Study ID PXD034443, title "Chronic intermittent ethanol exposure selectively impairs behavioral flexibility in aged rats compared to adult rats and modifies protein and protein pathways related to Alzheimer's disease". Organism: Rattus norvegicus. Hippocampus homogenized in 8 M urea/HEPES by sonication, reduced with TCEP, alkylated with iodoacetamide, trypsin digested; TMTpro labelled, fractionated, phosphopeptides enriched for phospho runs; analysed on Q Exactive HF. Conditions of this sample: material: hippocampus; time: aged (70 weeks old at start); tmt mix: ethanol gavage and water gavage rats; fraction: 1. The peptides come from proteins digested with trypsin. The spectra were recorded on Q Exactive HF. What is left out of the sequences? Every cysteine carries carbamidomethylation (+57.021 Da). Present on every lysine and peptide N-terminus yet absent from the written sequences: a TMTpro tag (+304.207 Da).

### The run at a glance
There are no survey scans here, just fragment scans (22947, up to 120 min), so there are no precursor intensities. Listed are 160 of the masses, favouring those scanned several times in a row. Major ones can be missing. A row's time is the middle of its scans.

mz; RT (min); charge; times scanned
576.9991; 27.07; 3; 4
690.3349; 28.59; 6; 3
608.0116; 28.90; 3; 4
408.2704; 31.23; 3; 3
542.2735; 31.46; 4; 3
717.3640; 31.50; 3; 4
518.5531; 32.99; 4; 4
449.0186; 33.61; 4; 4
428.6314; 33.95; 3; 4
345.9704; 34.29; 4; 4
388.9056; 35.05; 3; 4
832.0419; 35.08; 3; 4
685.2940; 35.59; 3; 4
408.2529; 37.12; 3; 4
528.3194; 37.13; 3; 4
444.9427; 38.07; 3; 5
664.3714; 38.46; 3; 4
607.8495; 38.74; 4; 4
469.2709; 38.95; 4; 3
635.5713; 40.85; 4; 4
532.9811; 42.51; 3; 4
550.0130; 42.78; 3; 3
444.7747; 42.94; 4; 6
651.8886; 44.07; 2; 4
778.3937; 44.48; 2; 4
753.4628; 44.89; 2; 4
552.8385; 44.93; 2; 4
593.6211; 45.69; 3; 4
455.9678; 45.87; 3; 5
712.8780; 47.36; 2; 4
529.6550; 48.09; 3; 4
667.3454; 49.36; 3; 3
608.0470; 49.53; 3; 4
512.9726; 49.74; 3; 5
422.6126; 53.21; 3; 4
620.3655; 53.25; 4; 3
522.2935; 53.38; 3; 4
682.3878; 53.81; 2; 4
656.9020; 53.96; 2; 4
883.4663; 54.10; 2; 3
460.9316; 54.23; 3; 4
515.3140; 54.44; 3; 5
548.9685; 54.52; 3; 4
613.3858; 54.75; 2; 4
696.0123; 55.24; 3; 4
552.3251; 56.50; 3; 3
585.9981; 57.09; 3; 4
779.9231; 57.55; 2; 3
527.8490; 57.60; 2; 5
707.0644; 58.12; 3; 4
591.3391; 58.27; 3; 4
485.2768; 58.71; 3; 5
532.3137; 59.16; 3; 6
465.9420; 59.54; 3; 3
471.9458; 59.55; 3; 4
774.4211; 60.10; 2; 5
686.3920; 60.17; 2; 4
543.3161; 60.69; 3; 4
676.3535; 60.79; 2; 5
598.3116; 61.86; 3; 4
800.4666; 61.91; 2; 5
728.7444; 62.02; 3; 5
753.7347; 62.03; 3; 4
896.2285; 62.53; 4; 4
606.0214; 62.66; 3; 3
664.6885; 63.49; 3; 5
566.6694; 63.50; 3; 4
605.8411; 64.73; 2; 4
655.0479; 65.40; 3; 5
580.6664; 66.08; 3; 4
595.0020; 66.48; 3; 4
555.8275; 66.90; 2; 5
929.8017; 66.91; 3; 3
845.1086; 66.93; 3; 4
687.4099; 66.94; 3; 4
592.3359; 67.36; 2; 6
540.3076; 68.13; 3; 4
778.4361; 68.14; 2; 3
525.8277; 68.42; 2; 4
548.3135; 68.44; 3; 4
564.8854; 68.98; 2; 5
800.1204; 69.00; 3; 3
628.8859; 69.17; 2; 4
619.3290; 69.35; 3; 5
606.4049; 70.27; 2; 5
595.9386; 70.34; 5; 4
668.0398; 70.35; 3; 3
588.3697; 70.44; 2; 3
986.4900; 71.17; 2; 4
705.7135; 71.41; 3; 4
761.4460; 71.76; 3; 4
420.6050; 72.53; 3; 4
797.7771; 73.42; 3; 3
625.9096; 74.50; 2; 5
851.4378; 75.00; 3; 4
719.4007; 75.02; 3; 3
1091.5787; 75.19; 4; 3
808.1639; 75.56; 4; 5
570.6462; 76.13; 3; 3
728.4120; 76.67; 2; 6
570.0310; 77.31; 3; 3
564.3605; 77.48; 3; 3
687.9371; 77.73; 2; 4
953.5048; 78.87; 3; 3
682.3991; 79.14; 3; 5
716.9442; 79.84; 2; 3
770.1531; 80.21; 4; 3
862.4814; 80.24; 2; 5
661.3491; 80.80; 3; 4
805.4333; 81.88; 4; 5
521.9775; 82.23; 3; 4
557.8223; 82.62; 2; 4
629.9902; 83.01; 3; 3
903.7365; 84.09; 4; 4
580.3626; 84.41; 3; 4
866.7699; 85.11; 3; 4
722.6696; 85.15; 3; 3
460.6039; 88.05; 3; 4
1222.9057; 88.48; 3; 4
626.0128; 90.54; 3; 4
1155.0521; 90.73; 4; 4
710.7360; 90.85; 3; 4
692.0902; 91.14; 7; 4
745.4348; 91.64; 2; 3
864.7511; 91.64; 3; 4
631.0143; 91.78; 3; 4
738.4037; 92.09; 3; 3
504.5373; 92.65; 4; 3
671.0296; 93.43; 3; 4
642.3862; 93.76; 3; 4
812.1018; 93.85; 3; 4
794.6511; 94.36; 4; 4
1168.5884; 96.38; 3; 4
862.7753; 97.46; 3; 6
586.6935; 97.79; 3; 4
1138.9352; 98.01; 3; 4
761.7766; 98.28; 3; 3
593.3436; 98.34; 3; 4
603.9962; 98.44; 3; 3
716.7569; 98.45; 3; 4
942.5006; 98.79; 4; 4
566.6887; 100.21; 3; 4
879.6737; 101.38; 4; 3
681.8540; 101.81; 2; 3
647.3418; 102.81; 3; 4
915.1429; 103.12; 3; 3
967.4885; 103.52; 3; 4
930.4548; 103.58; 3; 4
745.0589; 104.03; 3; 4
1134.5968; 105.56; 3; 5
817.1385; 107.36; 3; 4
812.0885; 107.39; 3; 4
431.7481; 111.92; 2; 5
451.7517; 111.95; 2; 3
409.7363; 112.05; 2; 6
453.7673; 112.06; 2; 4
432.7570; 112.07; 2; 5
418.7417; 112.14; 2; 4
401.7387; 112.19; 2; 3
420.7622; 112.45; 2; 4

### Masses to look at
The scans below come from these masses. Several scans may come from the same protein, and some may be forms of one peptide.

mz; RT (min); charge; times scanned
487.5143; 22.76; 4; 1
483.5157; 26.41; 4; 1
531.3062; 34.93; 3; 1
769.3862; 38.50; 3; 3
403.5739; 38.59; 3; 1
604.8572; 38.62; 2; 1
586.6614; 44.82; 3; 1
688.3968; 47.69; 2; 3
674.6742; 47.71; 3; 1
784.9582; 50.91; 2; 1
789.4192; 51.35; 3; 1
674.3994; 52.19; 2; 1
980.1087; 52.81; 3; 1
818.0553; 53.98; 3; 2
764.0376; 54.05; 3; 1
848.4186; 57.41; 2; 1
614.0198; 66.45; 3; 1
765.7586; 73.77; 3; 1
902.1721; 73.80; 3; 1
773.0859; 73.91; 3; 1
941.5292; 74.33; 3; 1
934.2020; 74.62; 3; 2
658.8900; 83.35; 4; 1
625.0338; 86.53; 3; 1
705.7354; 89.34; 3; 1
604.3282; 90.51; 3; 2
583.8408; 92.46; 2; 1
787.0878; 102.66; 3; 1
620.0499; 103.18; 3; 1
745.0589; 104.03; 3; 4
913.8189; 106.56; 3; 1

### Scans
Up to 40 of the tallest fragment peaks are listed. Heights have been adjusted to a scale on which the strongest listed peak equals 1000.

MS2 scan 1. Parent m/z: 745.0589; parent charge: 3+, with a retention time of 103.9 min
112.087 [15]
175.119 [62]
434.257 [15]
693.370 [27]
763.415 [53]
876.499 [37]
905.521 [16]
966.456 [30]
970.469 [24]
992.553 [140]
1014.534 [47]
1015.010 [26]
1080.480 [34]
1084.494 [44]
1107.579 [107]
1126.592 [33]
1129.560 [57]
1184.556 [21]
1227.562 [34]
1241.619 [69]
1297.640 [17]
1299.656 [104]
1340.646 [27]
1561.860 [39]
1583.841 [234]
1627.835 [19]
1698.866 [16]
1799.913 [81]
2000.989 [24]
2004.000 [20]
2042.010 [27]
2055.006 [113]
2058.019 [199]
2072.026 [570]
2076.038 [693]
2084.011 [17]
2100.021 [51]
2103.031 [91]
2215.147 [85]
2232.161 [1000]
Ion assignments:
175.119  y(1) +R
693.370  y(6)
905.521  y(8) +LV
992.553  y(9) +S
1107.579  y(10) +D
1583.841  y(14)
1698.866  y(15) +D
1799.913  y(16) +T
434.257  b(1) +E
763.415  b(4) +TDL
876.499  b(5) +L
1126.592  b(7) +LD(+21.98)
1241.619  b(8) +D
1627.835  b(12)
1227.562  y(11)-17
1340.646  y(12)-17
2042.010  b(16)-17
112.087  imm R-17
Best match: ETDLLLDDSLVSLFGNR plus a sodium ion in place of a proton (+21.982 Da), site not determined
Conf.: probable
From: Peroxiredoxin-5, mitochondrial (Prdx5, Q9R063)

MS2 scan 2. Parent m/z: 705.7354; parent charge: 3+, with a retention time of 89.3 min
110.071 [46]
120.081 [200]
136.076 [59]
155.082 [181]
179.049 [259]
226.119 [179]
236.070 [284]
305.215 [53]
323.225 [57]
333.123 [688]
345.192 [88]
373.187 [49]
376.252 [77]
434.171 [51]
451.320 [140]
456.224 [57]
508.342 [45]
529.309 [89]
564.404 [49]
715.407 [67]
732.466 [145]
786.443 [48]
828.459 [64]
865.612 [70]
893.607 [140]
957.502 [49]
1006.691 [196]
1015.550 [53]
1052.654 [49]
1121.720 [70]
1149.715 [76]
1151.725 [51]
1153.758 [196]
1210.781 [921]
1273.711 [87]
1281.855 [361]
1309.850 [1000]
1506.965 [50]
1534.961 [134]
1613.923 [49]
Ion assignments:
179.049  y(1) +C
236.070  y(2) +G
333.123  y(3) +P
434.171  y(4) +T
893.607  b(3) +KGV
1006.691  b(4) +L
1153.758  b(5) +F
1210.781  b(6) +G
1309.850  b(7) +V
732.466  b(9)^2 +PG
1534.961  b(10) +A
865.612  a(3)
1281.855  a(7)
1506.965  a(10)
155.082  int. PG
226.119  int. PGA
373.187  int. PGAF
120.081  imm F
305.215  cleaved tag
Best match: KGVLFGVPGAFTPGC
Conf.: secure
From: Peroxiredoxin-5, mitochondrial (Prdx5, Q9R063)

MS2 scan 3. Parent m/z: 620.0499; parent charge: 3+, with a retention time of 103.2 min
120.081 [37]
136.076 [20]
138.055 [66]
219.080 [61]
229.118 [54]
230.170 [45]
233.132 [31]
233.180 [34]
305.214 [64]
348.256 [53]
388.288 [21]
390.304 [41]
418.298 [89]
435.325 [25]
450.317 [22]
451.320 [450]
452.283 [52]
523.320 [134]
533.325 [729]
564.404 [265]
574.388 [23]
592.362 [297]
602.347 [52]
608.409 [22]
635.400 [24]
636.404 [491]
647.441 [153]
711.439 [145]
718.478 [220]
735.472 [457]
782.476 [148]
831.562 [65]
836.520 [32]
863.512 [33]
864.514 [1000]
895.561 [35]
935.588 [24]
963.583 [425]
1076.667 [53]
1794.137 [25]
Ion assignments:
451.320  y(1) +K
564.404  y(2) +I
711.439  y(3) +M(+15.99)
782.476  y(4) +A
895.561  y(5) +I
452.283  b(1) +F
523.320  b(2) +A
636.404  b(3) +L
735.472  b(4) +V
864.514  b(5) +E
963.583  b(6) +V
1076.667  b(7) +I
647.441  y(3)-64
718.478  y(4)-64
831.562  y(5)-64
608.409  a(3)
836.520  a(5)
935.588  a(6)
219.080  int. AM(+15.99)
229.118  int. VE
120.081  imm F
305.214  cleaved tag
Best match: FALVEVIAM(+15.99)IK
Conf.: secure
From: a variant or close relative of Cytoplasmic FMR1-interacting protein (Cyfip2, A0A0G2JT63)

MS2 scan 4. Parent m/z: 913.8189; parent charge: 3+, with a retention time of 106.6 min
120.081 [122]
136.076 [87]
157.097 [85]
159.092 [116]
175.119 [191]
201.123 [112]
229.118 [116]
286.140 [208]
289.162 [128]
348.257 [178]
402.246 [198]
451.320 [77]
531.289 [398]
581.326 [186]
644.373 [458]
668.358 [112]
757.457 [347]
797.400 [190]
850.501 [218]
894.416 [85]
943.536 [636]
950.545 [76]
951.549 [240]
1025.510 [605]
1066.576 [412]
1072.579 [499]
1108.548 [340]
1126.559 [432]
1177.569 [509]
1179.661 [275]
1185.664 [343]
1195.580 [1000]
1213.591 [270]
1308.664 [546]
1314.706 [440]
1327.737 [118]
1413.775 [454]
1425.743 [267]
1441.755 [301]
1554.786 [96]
Ion assignments:
175.119  y(1) +R
289.162  y(2) +N
402.246  y(3) +I
531.289  y(4) +E
644.373  y(5) +L
757.457  y(6) +L
943.536  y(7) +W
1072.579  y(8) +E
1185.664  y(9) +L
1314.706  y(10) +E
1413.775  y(11) +V
581.326  b(2) +FE
668.358  b(3) +S
797.400  b(4) +E
1025.510  b(6) +DL
1126.559  b(7) +T
1213.591  b(8) +S
1425.743  b(10) +IV
1554.786  b(11) +E
894.416  b(5)-18
1108.548  b(7)-18
1195.580  b(8)-18
1308.664  b(9)-18
201.123  int. SI
229.118  int. DL
120.081  imm F
159.092  imm W
Best match: FESEDLTSIVELEWLLEINR
Conf.: secure
From: Cytoplasmic FMR1-interacting protein (Cyfip2, A0A0G2JT63)

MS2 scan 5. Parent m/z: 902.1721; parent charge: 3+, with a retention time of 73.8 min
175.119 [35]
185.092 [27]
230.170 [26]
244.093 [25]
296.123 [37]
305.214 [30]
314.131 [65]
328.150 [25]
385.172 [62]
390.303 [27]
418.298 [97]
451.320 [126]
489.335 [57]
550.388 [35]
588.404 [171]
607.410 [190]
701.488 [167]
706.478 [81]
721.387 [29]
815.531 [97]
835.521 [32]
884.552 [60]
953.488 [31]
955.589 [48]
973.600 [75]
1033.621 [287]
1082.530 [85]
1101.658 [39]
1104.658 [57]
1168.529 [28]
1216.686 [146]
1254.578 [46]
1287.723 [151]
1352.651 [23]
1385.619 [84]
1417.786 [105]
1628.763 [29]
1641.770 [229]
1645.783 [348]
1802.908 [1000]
Ion assignments:
451.320  y(1) +K
550.388  y(2) +V
607.410  y(3) +G
706.478  y(4) +V
835.521  y(5) +E
1033.621  y(7) +PT
1104.658  y(8) +A
1417.786  y(11) +PSE
418.298  b(1) +I
489.335  b(2) +A
588.404  b(3) +V
701.488  b(4) +I
815.531  b(5) +N
973.600  b(7) +SA
1101.658  b(8) +Q
1216.686  b(9) +D
1287.723  b(10) +A
884.552  b(6)-18
955.589  b(7)-18
390.303  a(1)
185.092  int. PS
244.093  int. QD
328.150  int. PTE
385.172  int. APSE
305.214  cleaved tag
Best match: IAVINSAQDAPSEAPTEVGVK
Conf.: secure
From: Contactin-1 (Cntn1, Q63198)

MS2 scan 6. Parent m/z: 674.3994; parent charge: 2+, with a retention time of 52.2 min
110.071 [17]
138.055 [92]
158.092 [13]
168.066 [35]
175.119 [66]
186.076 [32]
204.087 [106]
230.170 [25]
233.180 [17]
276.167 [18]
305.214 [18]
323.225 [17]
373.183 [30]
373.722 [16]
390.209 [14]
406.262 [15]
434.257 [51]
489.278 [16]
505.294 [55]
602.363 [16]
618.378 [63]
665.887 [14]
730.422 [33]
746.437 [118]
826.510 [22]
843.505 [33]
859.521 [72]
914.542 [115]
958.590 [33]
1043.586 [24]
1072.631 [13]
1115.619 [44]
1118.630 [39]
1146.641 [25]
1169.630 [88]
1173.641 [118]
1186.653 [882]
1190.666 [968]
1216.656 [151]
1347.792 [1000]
Ion assignments:
175.119  y(1) +R
276.167  y(2) +T
390.209  y(3) +N
489.278  y(4) +V
602.363  y(5) +L
730.422  y(6) +Q
843.505  y(7) +I
914.542  y(8) +A
434.257  b(1) +E
505.294  b(2) +A
618.378  b(3) +I
746.437  b(4) +Q
859.521  b(5) +L
958.590  b(6) +V
1072.631  b(7) +N
158.092  y(1)-17
373.183  y(3)-17
406.262  a(1)
665.887  prec-17^2
1347.792  prec
305.214  cleaved tag
Best match: EAIQLVNTR
Conf.: secure
From: Delta-1-pyrroline-5-carboxylate synthase (Aldh18a1, A0A8I6AAN3)

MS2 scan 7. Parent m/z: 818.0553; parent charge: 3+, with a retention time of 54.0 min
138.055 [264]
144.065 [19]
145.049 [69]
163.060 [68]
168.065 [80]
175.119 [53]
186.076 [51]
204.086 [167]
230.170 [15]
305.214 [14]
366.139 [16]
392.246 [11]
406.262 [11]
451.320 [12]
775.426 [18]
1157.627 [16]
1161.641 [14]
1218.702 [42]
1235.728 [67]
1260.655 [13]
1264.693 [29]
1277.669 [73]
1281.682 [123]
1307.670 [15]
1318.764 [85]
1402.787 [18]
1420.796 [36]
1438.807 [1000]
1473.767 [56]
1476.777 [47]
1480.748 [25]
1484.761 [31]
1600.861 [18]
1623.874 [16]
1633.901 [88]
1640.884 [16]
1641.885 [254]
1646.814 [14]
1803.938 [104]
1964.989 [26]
Ion assignments:
175.119  y(1) +R
392.246  b(1) +S
138.055  HexNAc fragment
144.065  HexNAc fragment
168.065  HexNAc-2H2O
186.076  HexNAc-H2O
204.086  HexNAc
366.139  HexHexNAc
1235.728  Y0
1438.807  Y1
1641.885  Y2
1803.938  Y3
305.214  cleaved tag
Best match: SIN(+1216.42)LTLDR
Conf.: probable
From: Contactin associated protein 2 (Cntnap2, A0A8I6GH02)

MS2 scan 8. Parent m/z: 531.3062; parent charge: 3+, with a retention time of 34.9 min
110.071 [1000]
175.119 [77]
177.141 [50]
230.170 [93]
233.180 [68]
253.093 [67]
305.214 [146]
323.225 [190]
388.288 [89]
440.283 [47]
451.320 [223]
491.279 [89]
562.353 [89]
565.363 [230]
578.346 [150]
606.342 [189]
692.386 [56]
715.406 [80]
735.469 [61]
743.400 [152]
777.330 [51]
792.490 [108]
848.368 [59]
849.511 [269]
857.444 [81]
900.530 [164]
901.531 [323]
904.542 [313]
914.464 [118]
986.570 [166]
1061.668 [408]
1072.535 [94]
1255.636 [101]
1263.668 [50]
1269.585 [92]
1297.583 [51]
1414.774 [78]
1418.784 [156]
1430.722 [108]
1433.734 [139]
Ion assignments: none
Best match: unknown

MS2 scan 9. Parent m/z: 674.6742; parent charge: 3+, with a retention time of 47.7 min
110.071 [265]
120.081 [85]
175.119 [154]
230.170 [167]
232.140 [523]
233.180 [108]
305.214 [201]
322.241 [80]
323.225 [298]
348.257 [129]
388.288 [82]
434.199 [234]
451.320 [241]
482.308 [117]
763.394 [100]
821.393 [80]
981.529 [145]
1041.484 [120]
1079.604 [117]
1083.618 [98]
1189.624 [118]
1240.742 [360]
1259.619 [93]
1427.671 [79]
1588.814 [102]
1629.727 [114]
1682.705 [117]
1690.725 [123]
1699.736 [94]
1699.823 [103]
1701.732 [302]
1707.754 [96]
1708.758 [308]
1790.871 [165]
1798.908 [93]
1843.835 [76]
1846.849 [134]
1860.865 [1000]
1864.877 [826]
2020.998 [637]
Ion assignments:
175.119  y(1) +R
232.140  y(2) +G
434.199  y(4) +SD
981.529  y(6) +KD
1259.619  y(8) +YD
763.394  b(4)
1041.484  b(6) +YD
1588.814  b(8) +KD
1790.871  b(10) +SD
120.081  imm F
305.214  cleaved tag
Best match: FVN(-17.03)DYDKDSDGR
Conf.: outside chance
From: Reticulocalbin-2 (Rcn2, Q62703), if the peptide is right

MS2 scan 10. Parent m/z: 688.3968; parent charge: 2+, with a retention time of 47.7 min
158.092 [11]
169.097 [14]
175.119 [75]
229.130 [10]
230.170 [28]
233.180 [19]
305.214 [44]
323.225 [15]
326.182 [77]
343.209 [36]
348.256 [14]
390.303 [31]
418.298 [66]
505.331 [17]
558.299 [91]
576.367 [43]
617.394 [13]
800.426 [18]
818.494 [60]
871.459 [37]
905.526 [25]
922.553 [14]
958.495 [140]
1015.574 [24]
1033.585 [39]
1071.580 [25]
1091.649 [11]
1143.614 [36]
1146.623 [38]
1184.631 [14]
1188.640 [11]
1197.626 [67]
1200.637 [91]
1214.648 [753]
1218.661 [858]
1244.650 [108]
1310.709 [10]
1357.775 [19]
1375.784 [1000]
Ion assignments:
175.119  y(1) +R
343.209  y(3) +PA
558.299  y(5) +SQ
800.426  y(7) +LE
871.459  y(8) +A
958.495  y(9) +S
418.298  b(1) +I
505.331  b(2) +S
576.367  b(3) +A
818.494  b(5) +LE
905.526  b(6) +S
1033.585  b(7) +Q
158.092  y(1)-17
229.130  y(2)-17
326.182  y(3)-17
1015.574  b(7)-18
390.303  a(1)
1375.784  prec
305.214  cleaved tag
Best match: ISALESQPAR
Conf.: secure
From: Proline-rich coiled-coil 2C (Prrc2c, A0ABK0LXS5)

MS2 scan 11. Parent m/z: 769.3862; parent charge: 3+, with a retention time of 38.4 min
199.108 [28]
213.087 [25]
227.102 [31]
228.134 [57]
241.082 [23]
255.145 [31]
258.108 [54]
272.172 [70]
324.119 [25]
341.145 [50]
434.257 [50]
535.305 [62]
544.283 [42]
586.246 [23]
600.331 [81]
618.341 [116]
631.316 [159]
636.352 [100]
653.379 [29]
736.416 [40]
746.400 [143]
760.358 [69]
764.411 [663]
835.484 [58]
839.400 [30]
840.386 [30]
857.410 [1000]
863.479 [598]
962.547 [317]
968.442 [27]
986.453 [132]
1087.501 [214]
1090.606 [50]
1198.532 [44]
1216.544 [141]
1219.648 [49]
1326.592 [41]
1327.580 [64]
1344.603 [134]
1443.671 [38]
Ion assignments:
272.172  y(2) +PR
544.283  y(5) +GSQ
631.316  y(6) +S
760.358  y(7) +E
857.410  y(8) +P
986.453  y(9) +E
1087.501  y(10) +T
1216.544  y(11) +E
1344.603  y(12) +Q
1443.671  y(13) +V
434.257  b(1) +E
535.305  b(2) +T
636.352  b(3) +T
764.411  b(4) +Q
863.479  b(5) +V
962.547  b(6) +V
1090.606  b(7) +Q
1219.648  b(8) +E
255.145  y(2)-17
839.400  y(8)-18
840.386  y(8)-17
968.442  y(9)-18
1198.532  y(11)-18
1326.592  y(12)-18
1327.580  y(12)-17
618.341  b(3)-18
746.400  b(4)-18
736.416  a(4)
835.484  a(5)
199.108  int. EP-28
227.102  int. EP
228.134  int. QV
258.108  int. QE
586.246  int. PESGSQ
Best match: ETTQVVQETEPESGSQPR
Conf.: secure
From: Proline-rich coiled-coil 2C (Prrc2c, A0ABK0LXS5)

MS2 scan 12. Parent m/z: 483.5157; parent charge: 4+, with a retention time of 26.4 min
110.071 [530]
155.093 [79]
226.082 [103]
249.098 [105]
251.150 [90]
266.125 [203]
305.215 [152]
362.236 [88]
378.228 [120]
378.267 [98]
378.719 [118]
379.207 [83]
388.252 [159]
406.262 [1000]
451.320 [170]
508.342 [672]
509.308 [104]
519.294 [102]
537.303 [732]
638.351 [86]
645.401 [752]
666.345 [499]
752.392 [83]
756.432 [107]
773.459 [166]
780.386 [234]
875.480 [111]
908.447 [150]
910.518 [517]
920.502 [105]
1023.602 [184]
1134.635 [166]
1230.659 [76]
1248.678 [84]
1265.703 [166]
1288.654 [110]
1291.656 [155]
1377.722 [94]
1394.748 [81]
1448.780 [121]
Ion assignments:
451.320  y(1) +K
508.342  y(2) +G
645.401  y(3) +H
773.459  y(4) +Q
910.518  y(5) +H
1023.602  y(6) +I
1265.703  y(8) +NQ
1394.748  y(9) +E
406.262  b(1) +T
537.303  b(2) +M
666.345  b(3) +E
780.386  b(4) +N
908.447  b(5) +Q
756.432  y(4)-17
378.719  y(4)-17^2
1134.635  y(7)-17
1248.678  y(8)-17
1377.722  y(9)-17
519.294  b(2)-18
378.267  a(1)
509.308  a(2)
638.351  a(3)
752.392  a(4)
251.150  int. IH
266.125  int. HQ
379.207  int. QIH
110.071  imm H
305.215  cleaved tag
Best match: TMENQIHQHGK
Conf.: secure
From: Synaptic vesicle glycoprotein 2B (Sv2b, Q63564)

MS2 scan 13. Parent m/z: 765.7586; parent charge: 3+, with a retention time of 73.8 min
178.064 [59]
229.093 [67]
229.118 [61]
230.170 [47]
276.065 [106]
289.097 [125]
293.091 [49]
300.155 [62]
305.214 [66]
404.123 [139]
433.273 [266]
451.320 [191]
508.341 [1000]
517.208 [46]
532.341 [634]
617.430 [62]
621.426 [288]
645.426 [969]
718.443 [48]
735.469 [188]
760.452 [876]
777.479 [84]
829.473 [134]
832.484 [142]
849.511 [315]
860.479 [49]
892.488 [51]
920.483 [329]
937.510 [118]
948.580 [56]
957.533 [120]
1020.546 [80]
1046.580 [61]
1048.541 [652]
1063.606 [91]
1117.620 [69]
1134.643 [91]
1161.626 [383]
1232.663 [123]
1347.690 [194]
Ion assignments:
451.320  y(1) +K
508.341  y(2) +G
621.426  y(3) +L
735.469  y(4) +N
849.511  y(5) +N
948.580  y(6) +V
1063.606  y(7) +D
1134.643  y(8) +A
433.273  b(1) +Q
532.341  b(2) +V
645.426  b(3) +I
760.452  b(4) +D
920.483  b(5) +C
1048.541  b(6) +Q
1161.626  b(7) +L
1232.663  b(8) +A
1347.690  b(9) +D
718.443  y(4)-17
832.484  y(5)-17
1046.580  y(7)-17
1117.620  y(8)-17
617.430  a(3)
892.488  a(5)
1020.546  a(6)
229.093  int. NN
229.118  int. ID
276.065  int. DC
289.097  int. CQ
300.155  int. LAD
404.123  int. DCQ
517.208  int. IDCQ
305.214  cleaved tag
Best match: QVIDCQLADVNNLGK
Conf.: secure
From: Cytosol aminopeptidase (Lap3, Q68FS4)

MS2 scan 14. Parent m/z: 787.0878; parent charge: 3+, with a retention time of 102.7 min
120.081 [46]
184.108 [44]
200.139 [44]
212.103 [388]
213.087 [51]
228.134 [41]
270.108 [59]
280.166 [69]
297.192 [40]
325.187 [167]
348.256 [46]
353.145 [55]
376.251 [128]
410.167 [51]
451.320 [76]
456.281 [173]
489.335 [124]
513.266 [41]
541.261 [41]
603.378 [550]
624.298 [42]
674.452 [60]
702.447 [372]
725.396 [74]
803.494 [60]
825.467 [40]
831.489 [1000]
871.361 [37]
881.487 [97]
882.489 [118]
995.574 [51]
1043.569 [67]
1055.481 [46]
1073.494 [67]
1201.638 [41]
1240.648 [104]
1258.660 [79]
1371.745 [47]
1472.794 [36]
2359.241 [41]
Ion assignments:
456.281  y(4)
376.251  b(1) +A
489.335  b(2) +L
603.378  b(3) +N
702.447  b(4) +V
831.489  b(5) +E
1043.569  b(7) +PD
1201.638  b(9) +GT
1258.660  b(10) +G
1371.745  b(11) +L
1472.794  b(12) +T
1240.648  b(10)-18
348.256  a(1)
674.452  a(4)
803.494  a(5)
2359.241  prec
184.108  int. PN-28
200.139  int. LN-28
212.103  int. PN
213.087  int. PD
228.134  int. LN
270.108  int. PDG
325.187  int. PNI
541.261  int. PDGTGL
Best match: ALNVEPDGTGLTCSLAPNIL
Conf.: secure
From: Peroxiredoxin-5, mitochondrial (Prdx5, Q9R063)

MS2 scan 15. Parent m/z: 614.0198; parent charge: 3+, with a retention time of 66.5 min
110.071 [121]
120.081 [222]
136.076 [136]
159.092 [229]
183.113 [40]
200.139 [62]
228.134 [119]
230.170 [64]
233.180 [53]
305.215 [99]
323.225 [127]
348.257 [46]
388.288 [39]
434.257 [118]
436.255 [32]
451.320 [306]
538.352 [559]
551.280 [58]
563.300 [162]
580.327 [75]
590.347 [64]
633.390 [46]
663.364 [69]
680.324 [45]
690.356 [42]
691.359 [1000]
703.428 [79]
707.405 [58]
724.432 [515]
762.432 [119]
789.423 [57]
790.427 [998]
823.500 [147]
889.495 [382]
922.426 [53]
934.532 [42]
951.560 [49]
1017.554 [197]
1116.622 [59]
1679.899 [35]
Ion assignments:
451.320  y(1) +K
538.352  y(2) +S
724.432  y(3) +W
823.500  y(4) +V
951.560  y(5) +Q
434.257  b(1) +E
563.300  b(2) +E
691.359  b(3) +Q
790.427  b(4) +V
889.495  b(5) +V
1017.554  b(6) +Q
1116.622  b(7) +V
707.405  y(3)-17
934.532  y(5)-17
663.364  a(3)
762.432  a(4)
200.139  int. QV-28
228.134  int. QV
159.092  imm W
305.215  cleaved tag
Best match: EEQVVQVWSK
Conf.: secure
From: Proline-rich coiled-coil 2C (Prrc2c, A0ABK0LXS5)

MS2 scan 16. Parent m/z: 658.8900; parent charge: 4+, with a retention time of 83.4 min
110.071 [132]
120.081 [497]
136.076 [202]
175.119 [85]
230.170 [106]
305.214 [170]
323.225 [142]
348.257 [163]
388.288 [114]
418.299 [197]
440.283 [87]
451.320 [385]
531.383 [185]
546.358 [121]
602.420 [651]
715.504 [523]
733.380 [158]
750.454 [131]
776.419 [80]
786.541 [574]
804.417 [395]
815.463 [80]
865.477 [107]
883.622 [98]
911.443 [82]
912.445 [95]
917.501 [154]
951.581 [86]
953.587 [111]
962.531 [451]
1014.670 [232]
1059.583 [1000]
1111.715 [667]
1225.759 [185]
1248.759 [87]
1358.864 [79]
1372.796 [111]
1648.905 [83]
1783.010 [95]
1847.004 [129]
Ion assignments:
451.320  y(1) +K
883.622  y(2) +K
1014.670  y(3) +M
1111.715  y(4) +P
1225.759  y(5) +N
1372.796  y(6) +M(+15.99)
1648.905  y(8) +FE
1847.004  y(10) +PT
418.299  b(1) +I
531.383  b(2) +L
602.420  b(3) +A
715.504  b(4) +L
786.541  b(5) +A
1783.010  y(10)-64
120.081  imm F
305.214  cleaved tag
Best match: ILALAPTFEM(+15.99)NPMKK
Conf.: secure
From: Contactin-1 (Cntn1, Q63198)

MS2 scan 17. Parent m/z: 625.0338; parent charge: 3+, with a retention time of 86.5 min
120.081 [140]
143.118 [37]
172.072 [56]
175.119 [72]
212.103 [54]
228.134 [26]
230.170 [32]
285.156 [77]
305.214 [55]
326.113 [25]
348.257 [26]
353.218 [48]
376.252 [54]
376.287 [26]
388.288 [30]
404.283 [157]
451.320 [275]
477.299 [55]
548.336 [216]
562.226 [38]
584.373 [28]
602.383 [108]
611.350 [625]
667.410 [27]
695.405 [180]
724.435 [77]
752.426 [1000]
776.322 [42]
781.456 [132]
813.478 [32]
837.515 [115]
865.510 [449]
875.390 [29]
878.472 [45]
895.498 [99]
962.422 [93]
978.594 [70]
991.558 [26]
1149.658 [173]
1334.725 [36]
Ion assignments:
451.320  y(1) +K
611.350  y(2) +C
724.435  y(3) +L
781.456  y(4) +G
895.498  y(5) +N
376.252  b(1) +A
477.299  b(2) +T
548.336  b(3) +A
695.405  b(4) +F
752.426  b(5) +G
865.510  b(6) +I
978.594  b(7) +L
1149.658  b(9) +NG
878.472  y(5)-17
991.558  y(6)-17
348.257  a(1)
667.410  a(4)
837.515  a(6)
172.072  int. NG
228.134  int. LN
285.156  int. LNG
120.081  imm F
305.214  cleaved tag
Best match: ATAFGILNGLCK
Conf.: secure
From: Synaptic vesicle glycoprotein 2B (Sv2b, Q63564)

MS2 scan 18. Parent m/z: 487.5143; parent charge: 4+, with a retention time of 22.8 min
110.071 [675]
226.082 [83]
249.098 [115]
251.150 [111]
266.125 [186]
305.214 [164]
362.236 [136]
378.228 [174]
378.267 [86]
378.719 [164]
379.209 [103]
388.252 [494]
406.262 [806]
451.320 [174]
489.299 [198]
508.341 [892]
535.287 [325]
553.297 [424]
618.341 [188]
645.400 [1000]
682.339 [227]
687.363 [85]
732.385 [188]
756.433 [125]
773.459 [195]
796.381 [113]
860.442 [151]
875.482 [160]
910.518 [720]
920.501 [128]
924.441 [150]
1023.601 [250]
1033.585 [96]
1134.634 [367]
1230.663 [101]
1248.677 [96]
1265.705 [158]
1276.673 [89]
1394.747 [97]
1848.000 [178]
Compared with scan 12, this peptide measures about 15.99 Da heavier. Shared peaks include scan 12's y(1), y(2), y(3), y(4), y(5), y(6), y(8) and y(9). Moved by the same mass: scan 12's b(2) to 553.297, b(3) to 682.339, b(4) to 796.381, b(5) to 924.441.
Ion assignments:
451.320  y(1) +K
508.341  y(2) +G
645.400  y(3) +H
773.459  y(4) +Q
910.518  y(5) +H
1023.601  y(6) +I
1265.705  y(8) +NQ
1394.747  y(9) +E
406.262  b(1) +T
553.297  b(2) +M(+15.99)
682.339  b(3) +E
796.381  b(4) +N
924.441  b(5) +Q
756.433  y(4)-17
378.719  y(4)-17^2
1134.634  y(7)-17
1248.677  y(8)-17
489.299  b(2)-64
535.287  b(2)-18
618.341  b(3)-64
732.385  b(4)-64
860.442  b(5)-64
378.267  a(1)
251.150  int. IH
266.125  int. HQ
379.209  int. QIH
110.071  imm H
305.214  cleaved tag
Best match: TM(+15.99)ENQIHQHGK
Conf.: secure
From: Synaptic vesicle glycoprotein 2B (Sv2b, Q63564)

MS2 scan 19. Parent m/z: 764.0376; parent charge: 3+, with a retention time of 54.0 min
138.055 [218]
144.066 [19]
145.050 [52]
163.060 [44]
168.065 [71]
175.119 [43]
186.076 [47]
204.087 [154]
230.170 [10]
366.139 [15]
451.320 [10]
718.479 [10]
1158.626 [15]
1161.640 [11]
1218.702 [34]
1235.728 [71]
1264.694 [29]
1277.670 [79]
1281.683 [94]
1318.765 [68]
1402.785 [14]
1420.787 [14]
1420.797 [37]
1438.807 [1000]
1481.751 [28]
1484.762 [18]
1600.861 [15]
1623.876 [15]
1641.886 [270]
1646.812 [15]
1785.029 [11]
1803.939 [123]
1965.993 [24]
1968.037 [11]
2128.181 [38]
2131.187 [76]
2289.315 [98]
Ion assignments: none
Best match: no reliable match

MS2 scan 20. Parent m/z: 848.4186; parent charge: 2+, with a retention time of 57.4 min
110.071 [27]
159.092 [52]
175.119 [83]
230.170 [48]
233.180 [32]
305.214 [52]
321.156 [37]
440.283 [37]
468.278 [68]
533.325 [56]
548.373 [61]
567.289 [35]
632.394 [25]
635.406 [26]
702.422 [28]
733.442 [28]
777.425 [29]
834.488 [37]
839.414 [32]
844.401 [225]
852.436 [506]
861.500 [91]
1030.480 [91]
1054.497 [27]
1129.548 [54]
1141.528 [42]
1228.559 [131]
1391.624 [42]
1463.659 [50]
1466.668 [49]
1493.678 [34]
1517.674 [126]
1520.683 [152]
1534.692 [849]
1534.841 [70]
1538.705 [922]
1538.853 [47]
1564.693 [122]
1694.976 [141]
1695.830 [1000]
Ion assignments:
175.119  y(1) +R
567.289  y(4) +TQY
852.436  y(6) +WV
1054.497  y(8) +SD
1141.528  y(9) +S
1228.559  y(10) +S
468.278  b(1) +Y
844.401  b(5)
1030.480  b(6) +W
1129.548  b(7) +V
321.156  y(2)-17
440.283  a(1)
839.414  prec-18^2
1695.830  prec
159.092  imm W
305.214  cleaved tag
Best match: YSSSDWVTQYR
Conf.: secure
From: Contactin associated protein 2 (Cntnap2, A0A8I6GH02)
Probably mixed in: LDVTTPESPK [z=2] - b(2) 533.325, y(2) 548.373, b(3) 632.394, y(3) 635.406, b(4) 733.442, b(5) 834.488, y(5) 861.500

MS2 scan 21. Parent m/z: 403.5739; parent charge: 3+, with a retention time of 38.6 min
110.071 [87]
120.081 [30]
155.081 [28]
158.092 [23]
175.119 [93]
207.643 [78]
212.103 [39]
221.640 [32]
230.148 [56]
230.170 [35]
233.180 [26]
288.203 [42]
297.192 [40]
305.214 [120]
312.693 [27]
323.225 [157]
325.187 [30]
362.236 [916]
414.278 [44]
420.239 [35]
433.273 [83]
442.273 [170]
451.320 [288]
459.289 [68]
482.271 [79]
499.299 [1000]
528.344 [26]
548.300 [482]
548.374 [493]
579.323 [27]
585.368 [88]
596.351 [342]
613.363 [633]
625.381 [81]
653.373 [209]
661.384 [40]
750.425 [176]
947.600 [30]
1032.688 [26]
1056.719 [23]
Ion assignments:
175.119  y(1) +R
288.203  y(2) +L
499.299  y(5) +PGG
596.351  y(6) +P
653.373  y(7) +G
750.425  y(8) +P
362.236  b(1) +G
459.289  b(2) +P
613.363  b(4) +PG
158.092  y(1)-17
482.271  y(5)-17
579.323  y(6)-17
528.344  a(3)
585.368  a(4)
155.081  int. PG
212.103  int. PGG
325.187  int. PGGL
305.214  cleaved tag
Best match: GPPGPPGGLR
Conf.: secure
From: Contactin-1 (Cntn1, Q63198)

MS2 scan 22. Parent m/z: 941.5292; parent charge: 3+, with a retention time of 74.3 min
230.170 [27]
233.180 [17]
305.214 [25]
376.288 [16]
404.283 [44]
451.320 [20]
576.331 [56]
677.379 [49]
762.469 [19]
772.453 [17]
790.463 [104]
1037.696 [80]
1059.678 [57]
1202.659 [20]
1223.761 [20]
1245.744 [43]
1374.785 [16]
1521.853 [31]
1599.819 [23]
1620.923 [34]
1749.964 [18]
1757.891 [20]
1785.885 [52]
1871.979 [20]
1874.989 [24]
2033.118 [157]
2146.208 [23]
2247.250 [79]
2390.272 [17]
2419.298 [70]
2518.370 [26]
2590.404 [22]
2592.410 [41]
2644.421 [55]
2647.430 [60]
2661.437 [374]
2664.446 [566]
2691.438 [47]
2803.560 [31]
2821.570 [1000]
Ion assignments:
451.320  y(1) +K
1037.696  y(4) +PGK
1223.761  y(6) +GE
1374.785  y(7) +E(+21.98)
1521.853  y(8) +F
1620.923  y(9) +V
1749.964  y(10) +E
2033.118  y(13) +PSV
2146.208  y(14) +I
2247.250  y(15) +T
2419.298  y(17) +GD
404.283  b(1) +V
576.331  b(3) +GD
677.379  b(4) +T
790.463  b(5) +I
1202.659  b(9)
1599.819  b(12) +VFE(+21.98)
1785.885  b(14) +GE
772.453  b(5)-18
376.288  a(1)
762.469  a(5)
1757.891  a(14)
305.214  cleaved tag
Best match: VGDTIPSVEVFEGEPGKK and a sodium ion in place of a proton (+21.982 Da), position not fixed by the fragments
Conf.: probable
From: Peroxiredoxin-5, mitochondrial (Prdx5, Q9R063)

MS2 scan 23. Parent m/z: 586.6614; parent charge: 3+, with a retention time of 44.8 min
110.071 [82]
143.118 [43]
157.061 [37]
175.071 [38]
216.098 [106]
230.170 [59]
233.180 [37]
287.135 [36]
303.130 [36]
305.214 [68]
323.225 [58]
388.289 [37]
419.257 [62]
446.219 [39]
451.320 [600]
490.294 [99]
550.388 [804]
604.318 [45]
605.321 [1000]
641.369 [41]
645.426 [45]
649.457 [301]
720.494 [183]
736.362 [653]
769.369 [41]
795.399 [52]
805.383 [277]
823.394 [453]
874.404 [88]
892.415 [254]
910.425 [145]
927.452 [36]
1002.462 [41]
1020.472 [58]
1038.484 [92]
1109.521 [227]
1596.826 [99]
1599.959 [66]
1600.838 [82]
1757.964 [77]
Ion assignments:
451.320  y(1) +K
550.388  y(2) +V
649.457  y(3) +V
720.494  y(4) +A
419.257  b(1) +N
490.294  b(2) +A
605.321  b(3) +D
736.362  b(4) +M
823.394  b(5) +S
910.425  b(6) +S
1038.484  b(7) +Q
1109.521  b(8) +A
805.383  b(5)-18
892.415  b(6)-18
1020.472  b(7)-18
795.399  a(5)
1757.964  prec
157.061  int. SS-18
175.071  int. SS
216.098  int. SQ
287.135  int. SQA
303.130  int. SSQ
305.214  cleaved tag
Best match: NADMSSQAVVK
Conf.: secure
From: Proline-rich coiled-coil 2C (Prrc2c, A0ABK0LXS5)

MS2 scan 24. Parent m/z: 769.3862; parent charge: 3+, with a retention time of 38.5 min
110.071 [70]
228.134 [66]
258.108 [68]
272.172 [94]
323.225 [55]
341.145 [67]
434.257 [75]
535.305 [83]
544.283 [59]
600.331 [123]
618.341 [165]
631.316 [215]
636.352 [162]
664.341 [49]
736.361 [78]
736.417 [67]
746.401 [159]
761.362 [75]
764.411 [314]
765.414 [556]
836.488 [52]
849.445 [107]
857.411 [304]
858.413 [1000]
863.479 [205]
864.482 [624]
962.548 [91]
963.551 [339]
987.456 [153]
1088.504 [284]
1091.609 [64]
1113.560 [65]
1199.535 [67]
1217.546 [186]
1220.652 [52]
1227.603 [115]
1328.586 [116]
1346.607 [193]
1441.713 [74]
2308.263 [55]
Same precursor as scan 11 and at about the same time. Recurring here: that scan's b(3), b(4), b(5), b(6), y(2), y(5), y(6) and y(8).
Ion assignments:
272.172  y(2) +PR
544.283  y(5) +GSQ
631.316  y(6) +S
857.411  y(8) +PE
434.257  b(1) +E
535.305  b(2) +T
636.352  b(3) +T
764.411  b(4) +Q
863.479  b(5) +V
962.548  b(6) +V
618.341  b(3)-18
746.401  b(4)-18
736.417  a(4)
Best match: ETTQVVQETEPESGSQPR
Conf.: secure
From: Proline-rich coiled-coil 2C (Prrc2c, A0ABK0LXS5)

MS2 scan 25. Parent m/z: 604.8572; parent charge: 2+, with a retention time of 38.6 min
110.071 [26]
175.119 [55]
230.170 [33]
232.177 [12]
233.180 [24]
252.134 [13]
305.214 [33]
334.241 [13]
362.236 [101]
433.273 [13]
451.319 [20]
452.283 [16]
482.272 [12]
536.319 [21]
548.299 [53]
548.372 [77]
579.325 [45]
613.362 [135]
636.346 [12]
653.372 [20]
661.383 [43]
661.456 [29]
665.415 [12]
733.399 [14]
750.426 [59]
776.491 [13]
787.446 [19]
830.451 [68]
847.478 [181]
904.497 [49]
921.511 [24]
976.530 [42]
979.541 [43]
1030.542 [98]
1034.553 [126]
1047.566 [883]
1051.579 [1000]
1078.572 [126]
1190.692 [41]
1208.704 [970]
The same neutral mass as scan 21, at another charge and at about the same time. Recurring here: scan 21's b(1), b(4), y(1), y(7) and y(8).
Ion assignments:
175.119  y(1) +R
653.372  y(7)
750.426  y(8) +P
847.478  y(9) +P
362.236  b(1) +G
613.362  b(4) +PPG
921.511  b(8)
482.272  y(5)-17
579.325  y(6)-17
636.346  y(7)-17
733.399  y(8)-17
830.451  y(9)-17
334.241  a(1)
1208.704  prec
305.214  cleaved tag
Best match: GPPGPPGGLR
Conf.: secure
From: Contactin-1 (Cntn1, Q63198)

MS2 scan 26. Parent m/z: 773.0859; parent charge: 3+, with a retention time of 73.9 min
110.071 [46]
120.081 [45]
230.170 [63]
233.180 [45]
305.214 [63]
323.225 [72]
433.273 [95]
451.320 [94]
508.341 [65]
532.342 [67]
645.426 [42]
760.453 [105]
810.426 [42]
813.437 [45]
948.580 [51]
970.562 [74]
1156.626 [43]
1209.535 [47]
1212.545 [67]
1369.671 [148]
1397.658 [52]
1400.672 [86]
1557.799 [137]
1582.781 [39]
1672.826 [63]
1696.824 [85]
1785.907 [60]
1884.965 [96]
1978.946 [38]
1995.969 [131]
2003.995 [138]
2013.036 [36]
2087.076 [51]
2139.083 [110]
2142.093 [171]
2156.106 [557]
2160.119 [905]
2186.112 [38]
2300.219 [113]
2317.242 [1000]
Compared with scan 13, this peptide measures about 21.98 Da heavier. The peaks in common include scan 13's b(1), b(2), b(3), b(4), y(1), y(2) and y(6). Moved by the same mass: that scan's b(9) to 1369.671, y(8) to 1156.626.
Ion assignments:
451.320  y(1) +K
508.341  y(2) +G
948.580  y(6)
1156.626  y(8) +AD(+21.98)
1557.799  y(11) +CQL
1672.826  y(12) +D
1785.907  y(13) +I
1884.965  y(14) +V
433.273  b(1) +Q
532.342  b(2) +V
645.426  b(3) +I
760.453  b(4) +D
1369.671  b(9)
1582.781  b(11) +VN
1696.824  b(12) +N
2317.242  prec
305.214  cleaved tag
Best match: QVIDCQLADVNNLGK plus a sodium ion in place of a proton (+21.982 Da), site not determined
Conf.: probable
From: Cytosol aminopeptidase (Lap3, Q68FS4)

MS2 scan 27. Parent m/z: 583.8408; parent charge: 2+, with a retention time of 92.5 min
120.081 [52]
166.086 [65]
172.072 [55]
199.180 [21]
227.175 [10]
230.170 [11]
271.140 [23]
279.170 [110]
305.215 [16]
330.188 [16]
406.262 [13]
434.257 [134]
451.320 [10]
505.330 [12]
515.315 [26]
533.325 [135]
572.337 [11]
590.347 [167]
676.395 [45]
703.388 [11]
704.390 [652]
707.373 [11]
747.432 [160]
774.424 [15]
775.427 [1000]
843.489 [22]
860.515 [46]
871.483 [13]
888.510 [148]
Ion assignments:
166.086  y(1) +F
279.170  y(2) +L
434.257  b(1) +E
533.325  b(2) +V
590.347  b(3) +G
704.390  b(4) +N
775.427  b(5) +A
888.510  b(6) +I
515.315  b(2)-18
572.337  b(3)-18
871.483  b(6)-17
406.262  a(1)
505.330  a(2)
676.395  a(4)
747.432  a(5)
860.515  a(6)
172.072  int. GN
199.180  int. IL-28
227.175  int. IL
271.140  int. VGN
120.081  imm F
305.215  cleaved tag
Best match: EVGNAILF
Conf.: secure
From: Cytoplasmic FMR1-interacting protein (Cyfip2, A0A0G2JT63)

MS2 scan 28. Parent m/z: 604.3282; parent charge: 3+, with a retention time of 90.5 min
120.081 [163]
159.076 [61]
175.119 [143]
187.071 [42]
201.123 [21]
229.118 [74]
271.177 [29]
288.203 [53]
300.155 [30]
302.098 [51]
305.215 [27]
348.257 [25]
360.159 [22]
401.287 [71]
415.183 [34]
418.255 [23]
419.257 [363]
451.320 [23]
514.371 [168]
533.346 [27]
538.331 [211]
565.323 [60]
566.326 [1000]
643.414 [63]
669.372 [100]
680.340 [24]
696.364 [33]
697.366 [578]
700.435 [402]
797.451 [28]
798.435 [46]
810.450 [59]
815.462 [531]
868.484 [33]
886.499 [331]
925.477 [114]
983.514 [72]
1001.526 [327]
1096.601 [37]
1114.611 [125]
Ion assignments:
175.119  y(1) +R
288.203  y(2) +I
401.287  y(3) +L
514.371  y(4) +L
643.414  y(5) +E
700.435  y(6) +G
815.462  y(7) +N(+0.98)
886.499  y(8) +A
1001.526  y(9) +D
1114.611  y(10) +L
419.257  b(1) +N
566.326  b(2) +F
697.366  b(3) +M
810.450  b(4) +L
925.477  b(5) +D
271.177  y(2)-17
797.451  y(7)-18
798.435  y(7)-17
868.484  y(8)-18
983.514  y(9)-18
1096.601  y(10)-18
680.340  b(3)-17
538.331  a(2)
669.372  a(3)
159.076  int. DA-28
187.071  int. DA
201.123  int. LD-28
229.118  int. LD
300.155  int. LDA
302.098  int. DAN(+0.98)
360.159  int. MLD
415.183  int. LDAN(+0.98)
120.081  imm F
305.215  cleaved tag
Best match: NFMLDAN(+0.98)GELLIR
Conf.: secure
From: Contactin-1 (Cntn1, Q63198)

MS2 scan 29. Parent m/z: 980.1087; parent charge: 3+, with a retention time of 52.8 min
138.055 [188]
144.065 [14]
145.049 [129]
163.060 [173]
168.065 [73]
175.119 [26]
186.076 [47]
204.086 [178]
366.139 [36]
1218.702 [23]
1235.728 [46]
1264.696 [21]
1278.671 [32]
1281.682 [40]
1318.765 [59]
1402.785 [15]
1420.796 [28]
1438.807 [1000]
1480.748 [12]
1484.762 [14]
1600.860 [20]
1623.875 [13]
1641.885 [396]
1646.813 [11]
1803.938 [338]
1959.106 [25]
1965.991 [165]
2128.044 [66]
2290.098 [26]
Ion assignments: none
Best match: no peptide assigned

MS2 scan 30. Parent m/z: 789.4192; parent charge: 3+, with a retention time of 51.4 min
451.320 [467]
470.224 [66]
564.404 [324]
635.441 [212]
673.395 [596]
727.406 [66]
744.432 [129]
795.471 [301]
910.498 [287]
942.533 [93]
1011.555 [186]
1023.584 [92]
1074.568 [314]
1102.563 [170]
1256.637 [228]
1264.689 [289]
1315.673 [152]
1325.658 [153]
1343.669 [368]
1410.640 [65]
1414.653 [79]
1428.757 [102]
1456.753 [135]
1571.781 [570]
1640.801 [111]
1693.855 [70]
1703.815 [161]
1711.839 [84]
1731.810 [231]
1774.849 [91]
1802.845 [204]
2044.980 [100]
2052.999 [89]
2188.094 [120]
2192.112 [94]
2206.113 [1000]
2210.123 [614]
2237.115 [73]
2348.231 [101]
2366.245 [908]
Ion assignments:
451.320  y(1) +K
564.404  y(2) +L
635.441  y(3) +A
795.471  y(4) +C
910.498  y(5) +D
1023.584  y(6) +L
1264.689  y(9) +PGS
1693.855  y(13)
673.395  b(3) +RPD
744.432  b(4) +A
942.533  b(6) +PT
1102.563  b(7) +C
1256.637  b(9) +PG
1343.669  b(10) +S
1456.753  b(11) +L
1571.781  b(12) +D
1731.810  b(13) +C
1802.845  b(14) +A
727.406  b(4)-17
1325.658  b(10)-18
1074.568  a(7)
1315.673  a(10)
1428.757  a(11)
1703.815  a(13)
1774.849  a(14)
2366.245  prec
470.224  int. PGSLD
Best match: RPDAPTCPGSLDCALK
Conf.: secure
From: Neural proliferation differentiation and control protein 1 (Npdc1, F7EWX9)

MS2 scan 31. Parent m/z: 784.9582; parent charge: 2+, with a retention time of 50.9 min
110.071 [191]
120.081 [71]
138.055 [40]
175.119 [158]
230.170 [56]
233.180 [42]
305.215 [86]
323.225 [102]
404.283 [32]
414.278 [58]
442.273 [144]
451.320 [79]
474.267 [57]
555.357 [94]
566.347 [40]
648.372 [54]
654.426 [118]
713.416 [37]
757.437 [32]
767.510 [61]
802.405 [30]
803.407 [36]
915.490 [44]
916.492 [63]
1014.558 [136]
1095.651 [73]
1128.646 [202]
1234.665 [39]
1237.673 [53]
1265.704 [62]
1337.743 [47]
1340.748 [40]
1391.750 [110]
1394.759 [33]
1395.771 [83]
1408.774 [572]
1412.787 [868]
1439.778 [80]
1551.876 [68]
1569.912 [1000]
Ion assignments:
175.119  y(1) +R
474.267  y(4) +LAD
802.405  y(7) +AQE
915.490  y(8) +I
1014.558  y(9) +V
442.273  b(1) +H
555.357  b(2) +L
654.426  b(3) +V
767.510  b(4) +I
1095.651  b(7) +AQE
414.278  a(1)
110.071  imm H
305.215  cleaved tag
Best match: HLVIAQELADR
Conf.: secure
From: G-protein-signaling modulator 1 (Gpsm1, Q9R080)

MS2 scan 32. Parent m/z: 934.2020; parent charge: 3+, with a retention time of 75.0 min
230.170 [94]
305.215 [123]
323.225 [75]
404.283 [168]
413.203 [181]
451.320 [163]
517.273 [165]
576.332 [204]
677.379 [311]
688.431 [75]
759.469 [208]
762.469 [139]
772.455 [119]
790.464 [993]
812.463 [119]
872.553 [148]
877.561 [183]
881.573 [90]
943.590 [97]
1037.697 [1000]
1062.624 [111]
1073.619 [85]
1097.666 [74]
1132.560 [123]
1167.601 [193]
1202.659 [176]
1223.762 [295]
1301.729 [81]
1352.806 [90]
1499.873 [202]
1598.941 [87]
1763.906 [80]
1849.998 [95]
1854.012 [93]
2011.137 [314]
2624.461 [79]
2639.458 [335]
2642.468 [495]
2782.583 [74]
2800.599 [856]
Relative to scan 22, the neutral mass is about 21.98 Da lighter. The peaks in common include that scan's b(1), b(3), b(4), b(5), b(9), y(1), y(4) and y(6). Moved by the same mass: scan 22's b(14) to 1763.906, y(7) to 1352.806, y(8) to 1499.873, y(9) to 1598.941, y(13) to 2011.137.
Ion assignments:
451.320  y(1) +K
1037.697  y(4) +PGK
1223.762  y(6) +GE
1352.806  y(7) +E
1499.873  y(8) +F
1598.941  y(9) +V
2011.137  y(13)
1062.624  y(14)^2 +I
404.283  b(1) +V
576.332  b(3) +GD
677.379  b(4) +T
790.464  b(5) +I
1073.619  b(8) +PSV
1202.659  b(9) +E
1301.729  b(10) +V
1763.906  b(14)
772.455  b(5)-18
762.469  a(5)
2800.599  prec
413.203  int. PSVE
305.215  cleaved tag
Best match: VGDTIPSVEVFEGEPGKK
Conf.: secure
From: Peroxiredoxin-5, mitochondrial (Prdx5, Q9R063)

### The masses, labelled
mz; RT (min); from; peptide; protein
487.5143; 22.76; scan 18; TM(+15.99)ENQIHQHGK; Sv2b
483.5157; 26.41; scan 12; TMENQIHQHGK; Sv2b
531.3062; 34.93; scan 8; no label; -
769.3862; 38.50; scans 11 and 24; ETTQVVQETEPESGSQPR; Prrc2c
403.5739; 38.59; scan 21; GPPGPPGGLR; Cntn1
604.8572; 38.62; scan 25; GPPGPPGGLR; Cntn1
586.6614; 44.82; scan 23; NADMSSQAVVK; Prrc2c
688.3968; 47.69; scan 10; ISALESQPAR; Prrc2c
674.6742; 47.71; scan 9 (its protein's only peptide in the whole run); FVN(-17.03)DYDKDSDGR (only a guess); Rcn2, if the peptide is right (rests on one peptide)
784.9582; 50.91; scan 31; HLVIAQELADR; Gpsm1
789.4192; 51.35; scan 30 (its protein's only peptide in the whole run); RPDAPTCPGSLDCALK; Npdc1 (rests on one peptide)
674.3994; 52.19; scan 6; EAIQLVNTR; Aldh18a1
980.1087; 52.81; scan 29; no label; -
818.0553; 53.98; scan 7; SIN(+1216.42)LTLDR; Cntnap2
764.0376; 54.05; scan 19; no label; -
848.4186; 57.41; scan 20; YSSSDWVTQYR; Cntnap2
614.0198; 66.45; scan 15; EEQVVQVWSK; Prrc2c
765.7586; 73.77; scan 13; QVIDCQLADVNNLGK; Lap3
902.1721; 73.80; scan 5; IAVINSAQDAPSEAPTEVGVK; Cntn1
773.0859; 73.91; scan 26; QVIDCQLADVNNLGK with a sodium ion in place of a proton (+21.982 Da) (unlocalised); Lap3
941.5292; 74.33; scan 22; VGDTIPSVEVFEGEPGKK + a sodium ion in place of a proton (+21.982 Da) (site open); Prdx5
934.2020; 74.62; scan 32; VGDTIPSVEVFEGEPGKK; Prdx5
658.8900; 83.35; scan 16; ILALAPTFEM(+15.99)NPMKK; Cntn1
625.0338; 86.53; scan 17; ATAFGILNGLCK; Sv2b
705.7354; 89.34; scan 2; KGVLFGVPGAFTPGC; Prdx5
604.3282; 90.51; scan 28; NFMLDAN(+0.98)GELLIR; Cntn1
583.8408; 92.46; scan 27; EVGNAILF; Cyfip2
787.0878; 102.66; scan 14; ALNVEPDGTGLTCSLAPNIL; Prdx5
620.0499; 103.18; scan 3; FALVEVIAM(+15.99)IK; a variant or close relative of Cyfip2
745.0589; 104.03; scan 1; ETDLLLDDSLVSLFGNR + a sodium ion in place of a proton (+21.982 Da) (site open); Prdx5
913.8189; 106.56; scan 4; FESEDLTSIVELEWLLEINR; Cyfip2

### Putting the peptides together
- Scans 1, 2, 14, 22 and 32: 4 peptides of Peroxiredoxin-5, mitochondrial (Prdx5, Q9R063). These scans cover residues 57-74, 85-99, 159-175 and 191-210 of its 213 residues.
- Scans 3, 4 and 27: 3 peptides of Cytoplasmic FMR1-interacting protein (Cyfip2, A0A0G2JT63) or of its close relatives.
- Scans 5, 16, 21, 25 and 28: 4 peptides of Contactin-1 (Cntn1, Q63198). These scans cover residues 408-422, 561-573, 604-613 and 800-820 of its 1021 residues.
- Scans 7 and 20: 2 peptides of Contactin associated protein 2 (Cntnap2, A0A8I6GH02). These scans cover residues 104-114 and 287-294 of its 1332 residues.
- Scans 10, 11, 15, 23 and 24: 4 peptides of Proline-rich coiled-coil 2C (Prrc2c, A0ABK0LXS5). These scans cover residues 622-639, 903-912, 1502-1512 and 1689-1698 of its 2864 residues.
- Scans 12, 17 and 18: 2 peptides of Synaptic vesicle glycoprotein 2B (Sv2b, Q63564). These scans cover residues 443-453 and 624-635 of its 683 residues.